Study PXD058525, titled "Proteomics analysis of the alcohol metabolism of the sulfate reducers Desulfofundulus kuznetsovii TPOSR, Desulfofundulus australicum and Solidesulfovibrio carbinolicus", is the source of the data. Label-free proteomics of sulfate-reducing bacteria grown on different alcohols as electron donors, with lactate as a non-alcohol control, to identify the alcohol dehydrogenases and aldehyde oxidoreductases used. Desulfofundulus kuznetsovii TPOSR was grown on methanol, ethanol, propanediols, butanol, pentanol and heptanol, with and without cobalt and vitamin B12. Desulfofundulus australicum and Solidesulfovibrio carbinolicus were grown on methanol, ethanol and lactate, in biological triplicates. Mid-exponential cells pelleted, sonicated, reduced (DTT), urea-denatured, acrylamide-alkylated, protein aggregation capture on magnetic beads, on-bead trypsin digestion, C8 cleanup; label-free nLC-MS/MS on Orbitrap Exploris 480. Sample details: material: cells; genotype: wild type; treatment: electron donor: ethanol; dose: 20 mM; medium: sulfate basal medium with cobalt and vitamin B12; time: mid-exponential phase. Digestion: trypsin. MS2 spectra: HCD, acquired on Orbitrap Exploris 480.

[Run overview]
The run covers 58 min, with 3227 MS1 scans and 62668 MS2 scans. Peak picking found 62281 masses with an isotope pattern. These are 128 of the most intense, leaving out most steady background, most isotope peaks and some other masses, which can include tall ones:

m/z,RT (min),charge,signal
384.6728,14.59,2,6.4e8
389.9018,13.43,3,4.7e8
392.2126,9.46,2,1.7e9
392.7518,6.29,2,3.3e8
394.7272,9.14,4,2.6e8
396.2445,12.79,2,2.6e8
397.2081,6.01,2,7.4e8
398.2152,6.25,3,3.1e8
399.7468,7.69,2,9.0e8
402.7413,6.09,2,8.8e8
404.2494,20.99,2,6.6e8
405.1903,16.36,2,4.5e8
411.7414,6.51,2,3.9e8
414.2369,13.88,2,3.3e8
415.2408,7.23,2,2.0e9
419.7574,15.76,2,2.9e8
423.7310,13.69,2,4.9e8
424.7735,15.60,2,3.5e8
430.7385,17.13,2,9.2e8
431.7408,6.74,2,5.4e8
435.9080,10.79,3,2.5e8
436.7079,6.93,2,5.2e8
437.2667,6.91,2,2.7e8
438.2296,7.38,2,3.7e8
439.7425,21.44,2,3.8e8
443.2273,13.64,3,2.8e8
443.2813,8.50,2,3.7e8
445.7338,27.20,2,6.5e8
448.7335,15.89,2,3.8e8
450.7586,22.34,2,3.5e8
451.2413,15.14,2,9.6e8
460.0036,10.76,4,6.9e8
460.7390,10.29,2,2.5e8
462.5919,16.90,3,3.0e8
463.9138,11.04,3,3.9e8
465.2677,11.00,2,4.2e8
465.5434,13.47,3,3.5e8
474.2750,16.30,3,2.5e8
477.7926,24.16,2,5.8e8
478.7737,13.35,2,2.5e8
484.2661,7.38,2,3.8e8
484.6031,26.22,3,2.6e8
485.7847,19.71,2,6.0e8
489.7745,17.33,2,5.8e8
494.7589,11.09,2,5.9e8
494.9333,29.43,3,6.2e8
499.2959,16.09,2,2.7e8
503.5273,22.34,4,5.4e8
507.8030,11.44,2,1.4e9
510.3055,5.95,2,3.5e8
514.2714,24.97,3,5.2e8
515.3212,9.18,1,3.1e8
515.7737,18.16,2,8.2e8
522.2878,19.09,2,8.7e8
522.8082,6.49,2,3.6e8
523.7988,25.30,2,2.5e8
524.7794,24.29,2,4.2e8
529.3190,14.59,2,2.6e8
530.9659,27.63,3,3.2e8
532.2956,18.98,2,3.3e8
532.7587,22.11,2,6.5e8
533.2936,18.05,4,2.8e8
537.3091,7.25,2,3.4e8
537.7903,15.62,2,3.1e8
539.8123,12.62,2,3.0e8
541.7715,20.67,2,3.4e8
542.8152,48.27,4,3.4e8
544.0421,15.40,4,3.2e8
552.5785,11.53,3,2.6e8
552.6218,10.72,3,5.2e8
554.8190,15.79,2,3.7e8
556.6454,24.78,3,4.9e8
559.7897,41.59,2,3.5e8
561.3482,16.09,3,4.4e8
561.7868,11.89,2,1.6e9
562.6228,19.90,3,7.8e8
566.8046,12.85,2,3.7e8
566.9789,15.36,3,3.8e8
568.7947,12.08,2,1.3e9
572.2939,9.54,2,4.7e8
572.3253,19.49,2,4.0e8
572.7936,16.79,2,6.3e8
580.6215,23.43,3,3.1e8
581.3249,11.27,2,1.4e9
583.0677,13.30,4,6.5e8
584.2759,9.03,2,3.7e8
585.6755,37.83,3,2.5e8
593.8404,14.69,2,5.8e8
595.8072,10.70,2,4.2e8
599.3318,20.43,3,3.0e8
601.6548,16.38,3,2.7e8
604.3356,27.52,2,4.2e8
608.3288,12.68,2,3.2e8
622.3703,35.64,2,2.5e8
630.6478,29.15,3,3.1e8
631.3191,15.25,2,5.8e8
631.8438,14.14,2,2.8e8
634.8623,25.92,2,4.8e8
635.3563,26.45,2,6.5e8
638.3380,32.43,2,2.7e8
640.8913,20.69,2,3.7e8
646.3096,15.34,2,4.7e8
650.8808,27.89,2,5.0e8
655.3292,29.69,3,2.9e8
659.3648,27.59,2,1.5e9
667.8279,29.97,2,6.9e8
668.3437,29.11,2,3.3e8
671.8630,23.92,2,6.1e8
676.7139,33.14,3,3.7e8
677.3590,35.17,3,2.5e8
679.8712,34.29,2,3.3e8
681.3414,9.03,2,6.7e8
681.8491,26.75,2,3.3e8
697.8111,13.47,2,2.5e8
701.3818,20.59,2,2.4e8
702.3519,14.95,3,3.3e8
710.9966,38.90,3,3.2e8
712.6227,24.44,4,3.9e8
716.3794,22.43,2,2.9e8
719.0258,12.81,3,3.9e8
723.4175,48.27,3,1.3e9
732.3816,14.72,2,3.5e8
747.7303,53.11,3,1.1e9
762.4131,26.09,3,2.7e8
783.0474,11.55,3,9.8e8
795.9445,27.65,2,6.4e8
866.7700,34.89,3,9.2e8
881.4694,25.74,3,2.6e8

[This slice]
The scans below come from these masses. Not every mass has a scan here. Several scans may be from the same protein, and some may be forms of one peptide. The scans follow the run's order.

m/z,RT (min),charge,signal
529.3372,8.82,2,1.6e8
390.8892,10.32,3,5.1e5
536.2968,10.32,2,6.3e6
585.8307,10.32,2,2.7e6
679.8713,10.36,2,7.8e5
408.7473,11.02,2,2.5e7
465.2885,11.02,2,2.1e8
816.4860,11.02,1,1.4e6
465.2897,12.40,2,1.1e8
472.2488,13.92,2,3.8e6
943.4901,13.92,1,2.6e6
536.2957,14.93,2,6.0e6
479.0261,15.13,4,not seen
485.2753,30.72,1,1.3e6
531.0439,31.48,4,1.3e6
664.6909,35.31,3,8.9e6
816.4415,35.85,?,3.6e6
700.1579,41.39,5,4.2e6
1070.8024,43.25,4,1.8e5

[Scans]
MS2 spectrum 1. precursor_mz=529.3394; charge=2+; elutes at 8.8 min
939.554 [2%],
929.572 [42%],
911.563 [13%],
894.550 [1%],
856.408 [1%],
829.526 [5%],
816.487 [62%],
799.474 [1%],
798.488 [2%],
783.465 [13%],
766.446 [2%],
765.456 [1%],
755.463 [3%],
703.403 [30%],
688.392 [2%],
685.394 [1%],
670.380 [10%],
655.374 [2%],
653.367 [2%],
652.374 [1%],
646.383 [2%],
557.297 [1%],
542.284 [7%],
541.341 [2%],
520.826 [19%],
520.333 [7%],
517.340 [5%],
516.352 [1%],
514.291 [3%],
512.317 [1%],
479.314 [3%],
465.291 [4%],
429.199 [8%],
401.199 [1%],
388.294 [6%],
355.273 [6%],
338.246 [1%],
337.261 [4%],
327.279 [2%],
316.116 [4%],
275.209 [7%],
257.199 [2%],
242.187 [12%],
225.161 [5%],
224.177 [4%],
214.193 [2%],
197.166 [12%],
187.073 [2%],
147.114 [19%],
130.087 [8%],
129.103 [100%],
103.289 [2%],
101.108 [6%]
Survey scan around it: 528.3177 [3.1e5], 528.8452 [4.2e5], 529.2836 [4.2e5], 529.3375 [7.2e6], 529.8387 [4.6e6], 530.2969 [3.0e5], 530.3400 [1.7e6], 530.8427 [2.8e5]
ID: KLIGEELKK
Probability: 99%
Protein: UDP-glucose 6-dehydrogenase (C3Y92_12650, A0A4P6I2H5, Solidesulfovibrio carbinolicus)
Identified fragments: 147.114: y1; 275.209: y2; 388.294: y3; 517.340: y4; 646.383: y5; 703.403: y6; 816.487: y7; 929.572: y8; 465.291: y8^2; 242.187: b2; 355.273: b3; 541.341: b5; 670.380: b6; 783.465: b7; 911.563: b8; 129.103: y1-H2O; 130.087: y1-NH3; 257.199: y2-H2O; 685.394: y6-H2O; 224.177: b2-H2O; 225.161: b2-NH3; 337.261: b3-H2O; 338.246: b3-NH3; 652.374: b6-H2O; 765.456: b7-H2O; 766.446: b7-NH3; 101.108: a1; 214.193: a2; 327.279: a3; 520.333: parent-H2O^2; 520.826: parent-NH3^2; 187.073: internal-GE; 316.116: internal-GEE; 429.199: internal-IGEE

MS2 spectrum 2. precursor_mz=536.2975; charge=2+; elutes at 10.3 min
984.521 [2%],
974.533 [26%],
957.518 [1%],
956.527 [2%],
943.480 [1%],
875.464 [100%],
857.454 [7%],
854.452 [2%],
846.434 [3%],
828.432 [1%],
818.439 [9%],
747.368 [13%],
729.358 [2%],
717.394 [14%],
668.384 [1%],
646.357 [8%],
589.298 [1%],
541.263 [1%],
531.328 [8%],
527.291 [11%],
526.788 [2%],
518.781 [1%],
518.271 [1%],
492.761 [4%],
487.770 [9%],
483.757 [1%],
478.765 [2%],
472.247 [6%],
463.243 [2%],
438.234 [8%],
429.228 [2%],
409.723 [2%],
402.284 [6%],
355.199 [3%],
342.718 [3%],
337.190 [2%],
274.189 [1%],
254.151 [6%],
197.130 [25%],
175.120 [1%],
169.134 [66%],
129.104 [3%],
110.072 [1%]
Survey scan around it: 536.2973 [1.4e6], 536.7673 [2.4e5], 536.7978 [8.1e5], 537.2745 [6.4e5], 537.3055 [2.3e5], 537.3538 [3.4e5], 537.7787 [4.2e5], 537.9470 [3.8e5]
ID: PVGTADEVRK
Probability: 99%
Protein: UDP-glucose 6-dehydrogenase (C3Y92_12650, A0A4P6I2H5, Solidesulfovibrio carbinolicus)
Identified fragments: 402.284: y3; 531.328: y4; 646.357: y5; 717.394: y6; 818.439: y7; 409.723: y7^2; 875.464: y8; 438.234: y8^2; 974.533: y9; 487.770: y9^2; 197.130: b2; 254.151: b3; 355.199: b4; 541.263: b6; 463.243: b9^2; 129.104: y1-H2O; 857.454: y8-H2O; 429.228: y8-H2O^2; 956.527: y9-H2O; 478.765: y9-H2O^2; 337.190: b4-H2O; 169.134: a2; 527.291: parent-H2O^2

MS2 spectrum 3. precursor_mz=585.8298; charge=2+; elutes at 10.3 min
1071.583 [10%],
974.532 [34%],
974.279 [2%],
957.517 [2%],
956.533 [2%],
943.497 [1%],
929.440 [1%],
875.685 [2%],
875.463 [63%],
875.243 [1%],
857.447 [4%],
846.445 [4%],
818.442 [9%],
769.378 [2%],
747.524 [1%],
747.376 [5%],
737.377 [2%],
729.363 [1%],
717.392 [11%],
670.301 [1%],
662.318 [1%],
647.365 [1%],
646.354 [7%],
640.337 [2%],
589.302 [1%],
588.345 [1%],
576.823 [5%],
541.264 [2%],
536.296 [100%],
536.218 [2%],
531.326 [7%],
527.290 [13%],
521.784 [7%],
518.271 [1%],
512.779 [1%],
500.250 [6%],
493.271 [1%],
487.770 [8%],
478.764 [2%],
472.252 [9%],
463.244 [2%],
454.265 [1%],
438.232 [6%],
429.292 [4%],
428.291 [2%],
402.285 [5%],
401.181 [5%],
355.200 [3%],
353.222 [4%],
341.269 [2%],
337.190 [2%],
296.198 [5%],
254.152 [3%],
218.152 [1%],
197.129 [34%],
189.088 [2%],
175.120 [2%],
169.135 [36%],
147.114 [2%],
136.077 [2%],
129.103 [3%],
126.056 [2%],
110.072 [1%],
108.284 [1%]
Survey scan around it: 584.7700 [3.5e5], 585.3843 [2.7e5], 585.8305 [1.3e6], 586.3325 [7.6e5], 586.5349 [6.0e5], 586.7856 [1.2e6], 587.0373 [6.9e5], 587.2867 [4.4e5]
Against scan 2, the neutral mass is about 99.06 Da heavier. The two peak together, so the shorter may have broken off the longer in the ion source. Shared peaks include that scan's y4, y5, y6, y7, y8, y8^2, y9 and y9^2. Shifted by that mass, divided by the ion's charge: that scan's b2 to 296.198 (b3 here), b3 to 353.222 (b4 here), b4 to 454.265 (b5 here), b6 to 640.337 (b7 here), b9^2 to 512.779 (b10^2 here).
ID: VPVGTADEVRK
Probability: 99%
Protein: UDP-glucose 6-dehydrogenase (C3Y92_12650, A0A4P6I2H5, Solidesulfovibrio carbinolicus)
Identified fragments: 147.114: y1; 402.285: y3; 531.326: y4; 646.354: y5; 717.392: y6; 818.442: y7; 875.463: y8; 438.232: y8^2; 974.532: y9; 487.770: y9^2; 1071.583: y10; 536.296: y10^2; 197.129: b2; 296.198: b3; 353.222: b4; 454.265: b5; 640.337: b7; 769.378: b8; 512.779: b10^2; 129.103: y1-H2O; 857.447: y8-H2O; 478.764: y9-H2O^2; 527.290: y10-H2O^2; 169.135: a2; 576.823: parent-H2O^2; 254.152: internal-PVG; 355.200: internal-PVGT; 500.250: internal-DEVR; 541.264: internal-PVGTAD

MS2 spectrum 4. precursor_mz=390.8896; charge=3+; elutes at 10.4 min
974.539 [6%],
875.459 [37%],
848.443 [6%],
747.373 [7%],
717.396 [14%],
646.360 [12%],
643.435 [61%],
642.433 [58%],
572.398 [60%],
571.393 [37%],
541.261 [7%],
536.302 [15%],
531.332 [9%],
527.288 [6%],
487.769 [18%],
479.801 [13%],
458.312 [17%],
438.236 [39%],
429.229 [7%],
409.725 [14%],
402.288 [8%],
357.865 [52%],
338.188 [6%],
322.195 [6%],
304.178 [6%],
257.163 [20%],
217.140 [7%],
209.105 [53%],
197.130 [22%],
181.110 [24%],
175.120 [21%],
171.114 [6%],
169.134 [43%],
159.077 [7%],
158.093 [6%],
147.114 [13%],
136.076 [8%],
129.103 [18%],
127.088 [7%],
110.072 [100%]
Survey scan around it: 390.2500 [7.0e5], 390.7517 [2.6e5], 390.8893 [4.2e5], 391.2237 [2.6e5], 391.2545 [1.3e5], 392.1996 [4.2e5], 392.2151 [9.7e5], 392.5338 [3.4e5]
Same neutral mass as scan 3, at another charge and at about the same time. Shared peaks include that scan's y4, y5, y6, y8, y8^2, y9, y9^2 and y10^2.
ID: VPVGTADEVRK
Probability: 99%
Protein: UDP-glucose 6-dehydrogenase (C3Y92_12650, A0A4P6I2H5, Solidesulfovibrio carbinolicus)
Identified fragments: 147.114: y1; 402.288: y3; 531.332: y4; 646.360: y5; 717.396: y6; 409.725: y7^2; 875.459: y8; 438.236: y8^2; 974.539: y9; 487.769: y9^2; 536.302: y10^2; 357.865: y10^3; 197.130: b2; 129.103: y1-H2O; 257.163: y4-H2O^2; 429.229: y8-H2O^2; 527.288: y10-H2O^2; 169.134: a2

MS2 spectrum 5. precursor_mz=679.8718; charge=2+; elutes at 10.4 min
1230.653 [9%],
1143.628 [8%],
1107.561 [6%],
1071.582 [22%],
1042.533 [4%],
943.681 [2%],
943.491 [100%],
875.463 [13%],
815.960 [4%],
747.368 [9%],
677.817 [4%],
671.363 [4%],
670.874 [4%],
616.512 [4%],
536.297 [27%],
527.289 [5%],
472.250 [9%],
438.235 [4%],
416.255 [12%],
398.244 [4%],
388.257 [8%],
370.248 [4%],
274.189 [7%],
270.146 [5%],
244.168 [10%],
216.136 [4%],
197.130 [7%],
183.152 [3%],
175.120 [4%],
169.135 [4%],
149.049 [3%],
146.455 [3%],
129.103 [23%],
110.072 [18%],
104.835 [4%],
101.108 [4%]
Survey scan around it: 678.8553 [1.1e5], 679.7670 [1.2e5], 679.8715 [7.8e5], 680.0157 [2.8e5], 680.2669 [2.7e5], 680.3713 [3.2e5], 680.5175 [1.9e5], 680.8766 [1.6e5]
ID: KSTVPVGTADEVR
Probability: 99%
Protein: UDP-glucose 6-dehydrogenase (C3Y92_12650, A0A4P6I2H5, Solidesulfovibrio carbinolicus)
Identified fragments: 175.120: y1; 274.189: y2; 747.368: y7; 943.491: y9; 472.250: y9^2; 1230.653: y12; 216.136: b2; 416.255: b4; 398.244: b4-H2O; 101.108: a1; 388.257: a4; 670.874: parent-H2O^2; 671.363: parent-NH3^2; 169.135: internal-VP-CO; 197.130: internal-VP

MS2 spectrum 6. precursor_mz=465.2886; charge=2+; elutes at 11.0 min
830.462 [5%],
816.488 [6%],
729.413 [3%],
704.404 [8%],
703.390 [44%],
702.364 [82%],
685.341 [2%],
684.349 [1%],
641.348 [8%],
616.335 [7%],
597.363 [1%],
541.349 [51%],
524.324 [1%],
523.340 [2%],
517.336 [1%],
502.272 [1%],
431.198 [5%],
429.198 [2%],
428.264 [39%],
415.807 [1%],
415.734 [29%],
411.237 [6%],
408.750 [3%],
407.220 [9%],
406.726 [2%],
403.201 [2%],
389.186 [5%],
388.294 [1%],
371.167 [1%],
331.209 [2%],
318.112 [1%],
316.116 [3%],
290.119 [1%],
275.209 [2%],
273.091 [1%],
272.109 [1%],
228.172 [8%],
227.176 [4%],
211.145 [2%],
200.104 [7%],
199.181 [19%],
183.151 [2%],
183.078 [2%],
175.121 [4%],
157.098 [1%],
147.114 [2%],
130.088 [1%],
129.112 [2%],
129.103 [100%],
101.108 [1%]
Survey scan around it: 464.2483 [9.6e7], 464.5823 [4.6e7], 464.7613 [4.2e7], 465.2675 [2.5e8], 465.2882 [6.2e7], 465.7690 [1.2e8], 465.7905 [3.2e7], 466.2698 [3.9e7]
Relative to scan 1, this peptide measures about 128.10 Da lighter. Recurring here: scan 1's y1, y2, y3, y4 and y7. Moved by the same mass: that scan's b3 to 227.176 (b2 here).
ID: LIGEELKK
Probability: 99%
Protein: UDP-glucose 6-dehydrogenase (C3Y92_12650, A0A4P6I2H5, Solidesulfovibrio carbinolicus)
Identified fragments: 147.114: y1; 275.209: y2; 388.294: y3; 517.336: y4; 816.488: y7; 408.750: y7^2; 227.176: b2; 129.103: y1-H2O; 130.088: y1-NH3; 199.181: a2; 101.108: imm(K)

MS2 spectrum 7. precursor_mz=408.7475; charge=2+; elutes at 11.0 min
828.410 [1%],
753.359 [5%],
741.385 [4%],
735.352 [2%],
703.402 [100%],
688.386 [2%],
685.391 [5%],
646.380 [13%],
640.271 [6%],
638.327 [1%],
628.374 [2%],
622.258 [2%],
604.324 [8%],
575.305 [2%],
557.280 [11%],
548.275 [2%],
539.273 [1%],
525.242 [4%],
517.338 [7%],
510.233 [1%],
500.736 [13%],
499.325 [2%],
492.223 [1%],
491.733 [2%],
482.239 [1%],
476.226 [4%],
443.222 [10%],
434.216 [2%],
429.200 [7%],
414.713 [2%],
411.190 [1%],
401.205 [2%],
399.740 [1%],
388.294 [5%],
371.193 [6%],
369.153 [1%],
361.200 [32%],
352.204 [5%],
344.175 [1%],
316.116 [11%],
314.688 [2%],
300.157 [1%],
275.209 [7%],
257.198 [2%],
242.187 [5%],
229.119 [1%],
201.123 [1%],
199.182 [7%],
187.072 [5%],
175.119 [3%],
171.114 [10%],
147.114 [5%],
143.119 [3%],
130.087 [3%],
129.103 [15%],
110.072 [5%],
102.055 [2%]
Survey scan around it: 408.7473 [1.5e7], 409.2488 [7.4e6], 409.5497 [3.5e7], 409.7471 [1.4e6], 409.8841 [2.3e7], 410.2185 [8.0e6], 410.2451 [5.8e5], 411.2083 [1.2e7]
Against scan 6, this peptide measures about 113.08 Da lighter. The two peak together, so the shorter may have broken off the longer in the ion source. Recurring here: scan 6's y1, y2, y3 and y4. Shifted by that mass, divided by the ion's charge: that scan's y7 to 703.402 (y6 here), y7^2 to 352.204 (y6^2 here).
ID: IGEELKK
Probability: 99%
Protein: UDP-glucose 6-dehydrogenase (C3Y92_12650, A0A4P6I2H5, Solidesulfovibrio carbinolicus)
Identified fragments: 147.114: y1; 275.209: y2; 388.294: y3; 517.338: y4; 646.380: y5; 703.402: y6; 352.204: y6^2; 171.114: b2; 300.157: b3; 429.200: b4; 129.103: y1-H2O; 130.087: y1-NH3; 257.198: y2-H2O; 499.325: y4-H2O; 628.374: y5-H2O; 314.688: y5-H2O^2; 685.391: y6-H2O; 411.190: b4-H2O; 143.119: a2; 401.205: a4; 399.740: parent-H2O^2; 187.072: internal-GE; 242.187: internal-LK; 316.116: internal-GEE; 102.055: imm(E)

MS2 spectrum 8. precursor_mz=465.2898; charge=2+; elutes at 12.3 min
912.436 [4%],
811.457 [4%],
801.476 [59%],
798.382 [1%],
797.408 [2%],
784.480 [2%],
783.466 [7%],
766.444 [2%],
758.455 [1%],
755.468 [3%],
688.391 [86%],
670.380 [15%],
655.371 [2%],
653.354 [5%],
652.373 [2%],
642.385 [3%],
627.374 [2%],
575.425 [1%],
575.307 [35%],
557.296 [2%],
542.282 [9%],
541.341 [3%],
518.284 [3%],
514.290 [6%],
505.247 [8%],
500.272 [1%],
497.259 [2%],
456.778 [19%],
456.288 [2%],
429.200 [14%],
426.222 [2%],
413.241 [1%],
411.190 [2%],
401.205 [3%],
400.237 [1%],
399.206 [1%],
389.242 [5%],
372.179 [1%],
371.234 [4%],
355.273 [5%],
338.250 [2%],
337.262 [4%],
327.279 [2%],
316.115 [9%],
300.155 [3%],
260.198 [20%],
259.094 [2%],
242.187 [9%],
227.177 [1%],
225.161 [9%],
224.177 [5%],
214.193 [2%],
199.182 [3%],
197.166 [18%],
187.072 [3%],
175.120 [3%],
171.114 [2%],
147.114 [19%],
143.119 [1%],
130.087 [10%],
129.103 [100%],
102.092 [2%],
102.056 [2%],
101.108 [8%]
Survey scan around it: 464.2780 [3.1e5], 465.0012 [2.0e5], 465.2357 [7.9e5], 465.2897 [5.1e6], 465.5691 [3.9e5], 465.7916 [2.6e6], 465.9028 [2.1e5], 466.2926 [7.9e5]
Against scan 1, the neutral mass is about 128.10 Da lighter. Recurring here: that scan's b2, b3, b5, b6, b7 and y1. Moved by the same mass: scan 1's y3 to 260.198 (y2 here), y4 to 389.242 (y3 here), y5 to 518.284 (y4 here), y6 to 575.307 (y5 here), y7 to 688.391 (y6 here).
ID: KLIGEELK
Probability: 99%
Protein: UDP-glucose 6-dehydrogenase (C3Y92_12650, A0A4P6I2H5, Solidesulfovibrio carbinolicus)
Identified fragments: 147.114: y1; 260.198: y2; 389.242: y3; 518.284: y4; 575.307: y5; 688.391: y6; 801.476: y7; 242.187: b2; 355.273: b3; 541.341: b5; 670.380: b6; 783.466: b7; 129.103: y1-H2O; 130.087: y1-NH3; 371.234: y3-H2O; 500.272: y4-H2O; 557.296: y5-H2O; 224.177: b2-H2O; 225.161: b2-NH3; 337.262: b3-H2O; 652.373: b6-H2O; 653.354: b6-NH3; 766.444: b7-NH3; 101.108: a1; 214.193: a2; 327.279: a3; 642.385: a6; 755.468: a7; 456.288: parent-H2O^2; 456.778: parent-NH3^2; 143.119: internal-IG-CO; 171.114: internal-IG; 187.072: internal-GE; 199.182: internal-LI-CO; 227.177: internal-LI; 259.094: internal-EE; 300.155: internal-IGE; 316.115: internal-GEE; 372.179: internal-EEL; 413.241: internal-LIGE; 429.200: internal-IGEE; 102.056: imm(E)

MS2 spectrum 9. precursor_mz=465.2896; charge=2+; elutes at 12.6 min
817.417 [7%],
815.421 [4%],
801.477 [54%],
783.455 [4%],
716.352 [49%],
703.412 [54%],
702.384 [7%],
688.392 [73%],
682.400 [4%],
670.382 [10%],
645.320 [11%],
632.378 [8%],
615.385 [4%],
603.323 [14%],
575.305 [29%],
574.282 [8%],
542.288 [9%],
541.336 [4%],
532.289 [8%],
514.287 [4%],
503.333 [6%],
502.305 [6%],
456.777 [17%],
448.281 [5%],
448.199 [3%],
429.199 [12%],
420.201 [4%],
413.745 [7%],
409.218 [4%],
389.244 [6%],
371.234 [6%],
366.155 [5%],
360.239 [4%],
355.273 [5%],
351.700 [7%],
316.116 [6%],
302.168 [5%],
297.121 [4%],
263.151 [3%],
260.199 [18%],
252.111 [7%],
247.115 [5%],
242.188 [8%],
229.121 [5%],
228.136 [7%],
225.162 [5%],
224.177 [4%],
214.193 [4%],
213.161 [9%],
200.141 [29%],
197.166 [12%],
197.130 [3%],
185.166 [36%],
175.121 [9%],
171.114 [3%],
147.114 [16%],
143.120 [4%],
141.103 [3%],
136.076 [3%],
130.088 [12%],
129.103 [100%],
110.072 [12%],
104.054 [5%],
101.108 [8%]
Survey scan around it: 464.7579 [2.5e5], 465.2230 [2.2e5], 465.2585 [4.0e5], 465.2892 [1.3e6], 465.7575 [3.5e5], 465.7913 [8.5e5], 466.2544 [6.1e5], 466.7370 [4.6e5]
Same precursor as scan 8 and at about the same time. Shared peaks include that scan's b5, b6, y1, y2, y3, y5, y6 and y7.
ID: KLIGEELK
Probability: 99%
Protein: UDP-glucose 6-dehydrogenase (C3Y92_12650, A0A4P6I2H5, Solidesulfovibrio carbinolicus)
Identified fragments: 147.114: y1; 260.199: y2; 389.244: y3; 575.305: y5; 688.392: y6; 801.477: y7; 242.188: b2; 355.273: b3; 541.336: b5; 670.382: b6; 129.103: y1-H2O; 130.088: y1-NH3; 371.234: y3-H2O; 224.177: b2-H2O; 225.162: b2-NH3; 101.108: a1; 214.193: a2; 456.777: parent-NH3^2; 316.116: internal-GEE; 429.199: internal-IGEE

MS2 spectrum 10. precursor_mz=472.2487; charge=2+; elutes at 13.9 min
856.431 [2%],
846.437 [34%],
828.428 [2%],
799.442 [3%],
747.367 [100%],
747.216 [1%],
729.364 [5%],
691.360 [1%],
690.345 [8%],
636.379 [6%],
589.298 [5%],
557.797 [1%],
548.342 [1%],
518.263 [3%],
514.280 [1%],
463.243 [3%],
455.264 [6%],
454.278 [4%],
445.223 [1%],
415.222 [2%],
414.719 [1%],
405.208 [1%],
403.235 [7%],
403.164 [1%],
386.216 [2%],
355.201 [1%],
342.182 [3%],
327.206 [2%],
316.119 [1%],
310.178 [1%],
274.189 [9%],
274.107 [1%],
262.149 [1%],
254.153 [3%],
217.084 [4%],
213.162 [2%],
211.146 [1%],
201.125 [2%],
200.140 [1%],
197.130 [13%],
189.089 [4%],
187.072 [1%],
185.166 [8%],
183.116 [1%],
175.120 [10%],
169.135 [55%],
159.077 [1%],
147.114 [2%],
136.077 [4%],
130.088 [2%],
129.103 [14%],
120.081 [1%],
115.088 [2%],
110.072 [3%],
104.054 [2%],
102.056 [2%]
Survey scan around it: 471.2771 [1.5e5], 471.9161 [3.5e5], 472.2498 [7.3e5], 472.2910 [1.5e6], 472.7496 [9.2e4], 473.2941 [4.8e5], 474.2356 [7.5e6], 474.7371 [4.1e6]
Relative to scan 2, this peptide measures about 128.10 Da lighter. Shared peaks include that scan's b2, b3 and b4. Moved by the same mass: scan 2's y3 to 274.189 (y2 here), y4 to 403.235 (y3 here), y5 to 518.263 (y4 here), y6 to 589.298 (y5 here), y7 to 690.345 (y6 here).
ID: PVGTADEVR
Probability: 99%
Protein: UDP-glucose 6-dehydrogenase (C3Y92_12650, A0A4P6I2H5, Solidesulfovibrio carbinolicus)
Identified fragments: 175.120: y1; 274.189: y2; 403.235: y3; 518.263: y4; 589.298: y5; 690.345: y6; 747.367: y7; 846.437: y8; 197.130: b2; 254.153: b3; 355.201: b4; 729.364: y7-H2O; 828.428: y8-H2O; 414.719: y8-H2O^2; 169.135: a2; 327.206: a4; 463.243: parent-H2O^2; 159.077: internal-GT; 187.072: internal-AD; 316.119: internal-ADE; 102.056: imm(E); 415.222: y8-H2O^2 M+1

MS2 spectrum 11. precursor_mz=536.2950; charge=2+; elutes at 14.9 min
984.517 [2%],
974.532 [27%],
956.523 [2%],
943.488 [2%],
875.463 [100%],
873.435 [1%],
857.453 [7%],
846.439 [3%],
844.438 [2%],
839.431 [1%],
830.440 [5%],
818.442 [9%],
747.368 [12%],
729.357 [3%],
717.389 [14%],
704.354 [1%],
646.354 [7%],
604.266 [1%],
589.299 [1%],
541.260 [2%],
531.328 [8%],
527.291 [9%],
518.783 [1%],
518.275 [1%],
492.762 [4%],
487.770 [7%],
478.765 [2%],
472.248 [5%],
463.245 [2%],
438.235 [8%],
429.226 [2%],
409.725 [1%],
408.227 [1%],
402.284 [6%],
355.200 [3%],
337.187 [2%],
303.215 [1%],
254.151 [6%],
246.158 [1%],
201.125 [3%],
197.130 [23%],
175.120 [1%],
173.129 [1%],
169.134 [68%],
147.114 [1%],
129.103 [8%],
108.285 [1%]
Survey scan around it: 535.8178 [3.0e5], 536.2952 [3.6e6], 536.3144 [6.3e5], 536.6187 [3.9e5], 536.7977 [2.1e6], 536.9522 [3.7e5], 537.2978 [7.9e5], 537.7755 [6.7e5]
The same precursor as scan 2, but 5 min later. Shared peaks include scan 2's y5, y6, y7, y7^2, y8, y8^2, y9 and y9^2.
ID: PVGTADEVRK
Probability: 99%
Protein: UDP-glucose 6-dehydrogenase (C3Y92_12650, A0A4P6I2H5, Solidesulfovibrio carbinolicus)
Identified fragments: 147.114: y1; 303.215: y2; 402.284: y3; 531.328: y4; 646.354: y5; 717.389: y6; 818.442: y7; 409.725: y7^2; 875.463: y8; 438.235: y8^2; 974.532: y9; 487.770: y9^2; 197.130: b2; 254.151: b3; 355.200: b4; 541.260: b6; 463.245: b9^2; 129.103: y1-H2O; 857.453: y8-H2O; 429.226: y8-H2O^2; 956.523: y9-H2O; 478.765: y9-H2O^2; 337.187: b4-H2O; 408.227: b5-H2O; 169.134: a2; 527.291: parent-H2O^2

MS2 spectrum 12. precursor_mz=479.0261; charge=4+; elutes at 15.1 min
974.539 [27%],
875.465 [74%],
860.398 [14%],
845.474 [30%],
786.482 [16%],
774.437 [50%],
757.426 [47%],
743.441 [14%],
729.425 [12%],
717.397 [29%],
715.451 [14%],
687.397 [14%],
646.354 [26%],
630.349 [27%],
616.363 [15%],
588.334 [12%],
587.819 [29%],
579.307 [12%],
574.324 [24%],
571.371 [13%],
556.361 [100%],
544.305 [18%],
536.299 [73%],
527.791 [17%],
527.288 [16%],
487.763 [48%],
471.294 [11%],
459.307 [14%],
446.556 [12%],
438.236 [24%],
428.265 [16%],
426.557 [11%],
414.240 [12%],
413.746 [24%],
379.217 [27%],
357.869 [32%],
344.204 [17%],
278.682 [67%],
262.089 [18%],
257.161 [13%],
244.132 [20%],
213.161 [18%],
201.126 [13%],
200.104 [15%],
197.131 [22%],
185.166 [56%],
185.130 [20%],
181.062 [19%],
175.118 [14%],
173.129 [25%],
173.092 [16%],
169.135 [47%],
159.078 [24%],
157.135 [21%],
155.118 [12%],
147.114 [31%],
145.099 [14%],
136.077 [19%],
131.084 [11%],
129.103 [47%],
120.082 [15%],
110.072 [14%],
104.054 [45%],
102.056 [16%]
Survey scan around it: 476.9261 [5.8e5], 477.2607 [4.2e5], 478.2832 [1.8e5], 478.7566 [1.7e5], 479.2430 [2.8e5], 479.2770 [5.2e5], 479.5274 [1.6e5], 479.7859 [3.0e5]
Relative to scan 4, this peptide measures about 742.43 Da heavier. The peaks in common include scan 4's y5, y6, y8, y8^2, y9, y9^2, y10^2 and y10^3.
ID: IVVDKSTVPVGTADEVRK
Probability: 90%
Protein: UDP-glucose 6-dehydrogenase (C3Y92_12650, A0A4P6I2H5, Solidesulfovibrio carbinolicus)
Identified fragments: 147.114: y1; 646.354: y5; 717.397: y6; 875.465: y8; 438.236: y8^2; 974.539: y9; 487.763: y9^2; 536.299: y10^2; 357.869: y10^3; 213.161: b2; 743.441: b7; 129.103: y1-H2O; 257.161: y4-H2O^2; 527.288: y10-H2O^2; 527.791: y10-NH3^2; 185.166: a2; 102.056: imm(E)

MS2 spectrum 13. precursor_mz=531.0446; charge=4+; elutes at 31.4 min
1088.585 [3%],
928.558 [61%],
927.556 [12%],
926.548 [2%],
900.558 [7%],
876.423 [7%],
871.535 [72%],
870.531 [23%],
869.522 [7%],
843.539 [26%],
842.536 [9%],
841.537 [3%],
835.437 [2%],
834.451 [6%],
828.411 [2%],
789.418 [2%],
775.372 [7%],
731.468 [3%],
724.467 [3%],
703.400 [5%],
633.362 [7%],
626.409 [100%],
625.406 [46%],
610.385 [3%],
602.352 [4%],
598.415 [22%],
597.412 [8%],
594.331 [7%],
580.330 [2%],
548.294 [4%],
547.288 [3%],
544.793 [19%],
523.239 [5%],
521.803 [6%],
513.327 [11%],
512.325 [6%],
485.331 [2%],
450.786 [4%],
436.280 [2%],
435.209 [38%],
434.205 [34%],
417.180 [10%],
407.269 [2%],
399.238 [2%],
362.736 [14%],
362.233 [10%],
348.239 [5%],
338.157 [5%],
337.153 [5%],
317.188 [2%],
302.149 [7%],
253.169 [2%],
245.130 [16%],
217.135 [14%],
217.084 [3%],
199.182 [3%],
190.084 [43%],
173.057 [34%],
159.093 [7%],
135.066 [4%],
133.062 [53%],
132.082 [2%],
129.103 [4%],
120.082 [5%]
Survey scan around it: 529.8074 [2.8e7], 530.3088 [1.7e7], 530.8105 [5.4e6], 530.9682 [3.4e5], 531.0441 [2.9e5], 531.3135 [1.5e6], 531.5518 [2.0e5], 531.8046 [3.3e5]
ID: KRGELIEFDVVSNPEFLK as its M+1 isotope
Probability: 30%
Protein: UDP-glucose 6-dehydrogenase (C3Y92_12650, A0A4P6I2H5, Solidesulfovibrio carbinolicus), if the peptide is right
Identified fragments: 407.269: y3; 633.362: y5; 317.188: y5^2; 834.451: y7; 1088.585: b9; 544.793: b9^2; 594.331: b10^2; 129.103: y1-H2O; 120.082: imm(F)

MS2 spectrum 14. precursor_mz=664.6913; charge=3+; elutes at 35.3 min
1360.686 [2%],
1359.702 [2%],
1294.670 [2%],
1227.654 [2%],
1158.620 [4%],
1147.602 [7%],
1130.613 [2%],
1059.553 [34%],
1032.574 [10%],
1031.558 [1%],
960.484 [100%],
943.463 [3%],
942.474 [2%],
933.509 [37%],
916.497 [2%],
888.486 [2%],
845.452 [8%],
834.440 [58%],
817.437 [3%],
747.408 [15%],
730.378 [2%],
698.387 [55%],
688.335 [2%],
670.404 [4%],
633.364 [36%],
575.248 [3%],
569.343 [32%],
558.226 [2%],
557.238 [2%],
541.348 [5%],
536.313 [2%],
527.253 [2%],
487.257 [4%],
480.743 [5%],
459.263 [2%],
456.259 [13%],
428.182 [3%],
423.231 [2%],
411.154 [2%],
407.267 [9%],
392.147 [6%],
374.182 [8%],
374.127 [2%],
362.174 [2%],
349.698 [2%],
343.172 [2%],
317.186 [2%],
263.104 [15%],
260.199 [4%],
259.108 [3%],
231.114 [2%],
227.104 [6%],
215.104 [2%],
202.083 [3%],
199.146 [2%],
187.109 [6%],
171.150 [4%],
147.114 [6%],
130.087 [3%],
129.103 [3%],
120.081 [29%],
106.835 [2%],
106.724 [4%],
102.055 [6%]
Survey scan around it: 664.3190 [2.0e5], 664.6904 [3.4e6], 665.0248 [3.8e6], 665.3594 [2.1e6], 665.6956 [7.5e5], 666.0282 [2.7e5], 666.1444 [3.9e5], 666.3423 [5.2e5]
ID: RGELIEFDVVSNPEFLK
Probability: 99%
Protein: UDP-glucose 6-dehydrogenase (C3Y92_12650, A0A4P6I2H5, Solidesulfovibrio carbinolicus)
Identified fragments: 147.114: y1; 260.199: y2; 407.267: y3; 536.313: y4; 633.364: y5; 317.186: y5^2; 747.408: y6; 834.440: y7; 933.509: y8; 1032.574: y9; 1147.602: y10; 1294.670: y11; 343.172: b3; 456.259: b4; 569.343: b5; 698.387: b6; 349.698: b6^2; 845.452: b7; 423.231: b7^2; 960.484: b8; 480.743: b8^2; 1059.553: b9; 1158.620: b10; 1359.702: b12; 129.103: y1-H2O; 130.087: y1-NH3; 730.378: y6-NH3; 942.474: b8-H2O; 943.463: b8-NH3; 1227.654: b11-H2O; 541.348: a5; 1031.558: a9; 171.150: internal-VV-CO; 187.109: internal-VS; 199.146: internal-VV; 202.083: internal-SN; 215.104: internal-DV; 227.104: internal-PE; 263.104: internal-FD; 362.174: internal-FDV; 392.147: internal-EFD; 428.182: internal-SNPE; 487.257: internal-PEFL; 102.055: imm(E); 120.081: imm(F)

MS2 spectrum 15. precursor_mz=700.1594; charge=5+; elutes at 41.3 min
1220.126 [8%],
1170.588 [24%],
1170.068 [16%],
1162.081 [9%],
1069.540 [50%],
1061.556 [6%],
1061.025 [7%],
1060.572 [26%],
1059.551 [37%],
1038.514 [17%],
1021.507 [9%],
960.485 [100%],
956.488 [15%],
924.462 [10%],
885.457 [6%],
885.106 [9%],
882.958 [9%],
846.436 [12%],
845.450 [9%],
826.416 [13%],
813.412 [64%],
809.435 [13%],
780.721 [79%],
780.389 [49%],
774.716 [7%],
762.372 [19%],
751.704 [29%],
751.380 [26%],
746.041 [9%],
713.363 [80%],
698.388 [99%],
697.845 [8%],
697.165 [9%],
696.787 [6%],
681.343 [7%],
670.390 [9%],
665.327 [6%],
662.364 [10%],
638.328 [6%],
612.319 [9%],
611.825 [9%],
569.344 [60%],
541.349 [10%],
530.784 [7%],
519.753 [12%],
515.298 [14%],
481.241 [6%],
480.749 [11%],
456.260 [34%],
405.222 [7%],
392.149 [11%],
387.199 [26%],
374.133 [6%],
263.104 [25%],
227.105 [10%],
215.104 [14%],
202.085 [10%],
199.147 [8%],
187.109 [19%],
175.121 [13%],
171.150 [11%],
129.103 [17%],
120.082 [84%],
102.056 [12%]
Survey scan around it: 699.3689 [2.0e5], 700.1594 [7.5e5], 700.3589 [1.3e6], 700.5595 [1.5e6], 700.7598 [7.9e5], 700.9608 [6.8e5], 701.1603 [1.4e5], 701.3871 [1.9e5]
Relative to scan 14, this peptide measures about 1504.71 Da heavier. Shared peaks include scan 14's b4, b5, b6, b7, b8, b8^2 and b9. Shifted by that mass, divided by the ion's charge: that scan's y5^2 to 1069.540 (y18^2 here).
ID: RGELIEFDVVSNPEFLKEGDAINDFFKPDR
Probability: 99%
Protein: UDP-glucose 6-dehydrogenase (C3Y92_12650, A0A4P6I2H5, Solidesulfovibrio carbinolicus)
Identified fragments: 175.121: y1; 387.199: y3; 515.298: y4; 662.364: y5; 809.435: y6; 405.222: y6^2; 924.462: y7; 1038.514: y8; 519.753: y8^2; 611.825: y10^2; 697.845: y12^2; 762.372: y13^2; 826.416: y14^2; 882.958: y15^2; 956.488: y16^2; 1069.540: y18^2; 713.363: y18^3; 751.380: y19^3; 1170.068: y20^2; 780.389: y20^3; 813.412: y21^3; 846.436: y22^3; 456.260: b4; 569.344: b5; 698.388: b6; 845.450: b7; 960.485: b8; 480.749: b8^2; 1059.551: b9; 1061.025: y18-NH3^2; 541.349: a5; 670.390: a6; 171.150: internal-VV-CO; 187.109: internal-VS; 199.147: internal-VV; 202.085: internal-SN; 215.104: internal-DV; 227.105: internal-PE; 263.104: internal-FD; 392.149: internal-EFD; 102.056: imm(E); 120.082: imm(F); 780.721: y20^3 M+1

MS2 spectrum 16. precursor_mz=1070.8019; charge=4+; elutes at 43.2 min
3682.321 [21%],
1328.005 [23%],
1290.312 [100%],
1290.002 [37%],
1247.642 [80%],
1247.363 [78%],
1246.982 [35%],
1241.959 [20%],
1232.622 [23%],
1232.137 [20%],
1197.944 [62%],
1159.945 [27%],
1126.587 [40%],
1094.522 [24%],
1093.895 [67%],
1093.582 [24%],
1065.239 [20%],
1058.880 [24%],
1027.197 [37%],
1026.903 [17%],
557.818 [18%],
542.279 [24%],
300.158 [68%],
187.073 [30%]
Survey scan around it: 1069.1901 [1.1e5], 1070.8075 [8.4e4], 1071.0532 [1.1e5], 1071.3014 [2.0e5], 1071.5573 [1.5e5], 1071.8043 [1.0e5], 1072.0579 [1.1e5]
ID: GELIEFDVVSNPEFLKEGDAINDFFKPDRVVVGTDNVR
Probability: 60%
Protein: UDP-glucose 6-dehydrogenase (C3Y92_12650, A0A4P6I2H5, Solidesulfovibrio carbinolicus), if the peptide is right
Identified fragments: 557.818: y10^2; 1232.137: y22^2; 1093.582: y29^3; 1126.587: y30^3; 1197.944: y32^3; 1246.982: y33^3; 1290.002: y34^3; 187.073: b2; 300.158: b3; 542.279: b5

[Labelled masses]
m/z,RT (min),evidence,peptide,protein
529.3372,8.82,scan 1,KLIGEELKK,UDP-glucose 6-dehydrogenase (A0A4P6I2H5)
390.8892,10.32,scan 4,VPVGTADEVRK,UDP-glucose 6-dehydrogenase (A0A4P6I2H5)
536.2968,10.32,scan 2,PVGTADEVRK,UDP-glucose 6-dehydrogenase (A0A4P6I2H5)
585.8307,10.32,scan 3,VPVGTADEVRK,UDP-glucose 6-dehydrogenase (A0A4P6I2H5)
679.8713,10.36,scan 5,KSTVPVGTADEVR,UDP-glucose 6-dehydrogenase (A0A4P6I2H5)
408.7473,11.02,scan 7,IGEELKK,UDP-glucose 6-dehydrogenase (A0A4P6I2H5)
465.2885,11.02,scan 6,LIGEELKK,UDP-glucose 6-dehydrogenase (A0A4P6I2H5)
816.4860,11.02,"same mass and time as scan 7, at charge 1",IGEELKK,UDP-glucose 6-dehydrogenase (A0A4P6I2H5)
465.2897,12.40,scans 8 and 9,KLIGEELK,UDP-glucose 6-dehydrogenase (A0A4P6I2H5)
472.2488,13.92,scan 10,PVGTADEVR,UDP-glucose 6-dehydrogenase (A0A4P6I2H5)
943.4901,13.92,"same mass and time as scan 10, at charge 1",PVGTADEVR,UDP-glucose 6-dehydrogenase (A0A4P6I2H5)
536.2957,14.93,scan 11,PVGTADEVRK,UDP-glucose 6-dehydrogenase (A0A4P6I2H5)
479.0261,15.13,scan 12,IVVDKSTVPVGTADEVRK,UDP-glucose 6-dehydrogenase (A0A4P6I2H5)
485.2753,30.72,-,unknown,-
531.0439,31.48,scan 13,KRGELIEFDVVSNPEFLK as its M+1 isotope (only a guess),"UDP-glucose 6-dehydrogenase (A0A4P6I2H5), if the peptide is right"
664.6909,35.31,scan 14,RGELIEFDVVSNPEFLK,UDP-glucose 6-dehydrogenase (A0A4P6I2H5)
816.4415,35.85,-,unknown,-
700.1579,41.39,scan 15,RGELIEFDVVSNPEFLKEGDAINDFFKPDR,UDP-glucose 6-dehydrogenase (A0A4P6I2H5)
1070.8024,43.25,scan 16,GELIEFDVVSNPEFLKEGDAINDFFKPDRVVVGTDNVR (uncertain),"UDP-glucose 6-dehydrogenase (A0A4P6I2H5), if the peptide is right"

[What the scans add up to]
- Scans 1, 2, 3, 4, 5, 6, 7, 8, 9, 10, 11, 12, 14 and 15: 11 peptides of UDP-glucose 6-dehydrogenase (C3Y92_12650, A0A4P6I2H5, Solidesulfovibrio carbinolicus). These scans cover residues 115-170 of its 446 residues. Scans 13 and 16 may belong here too.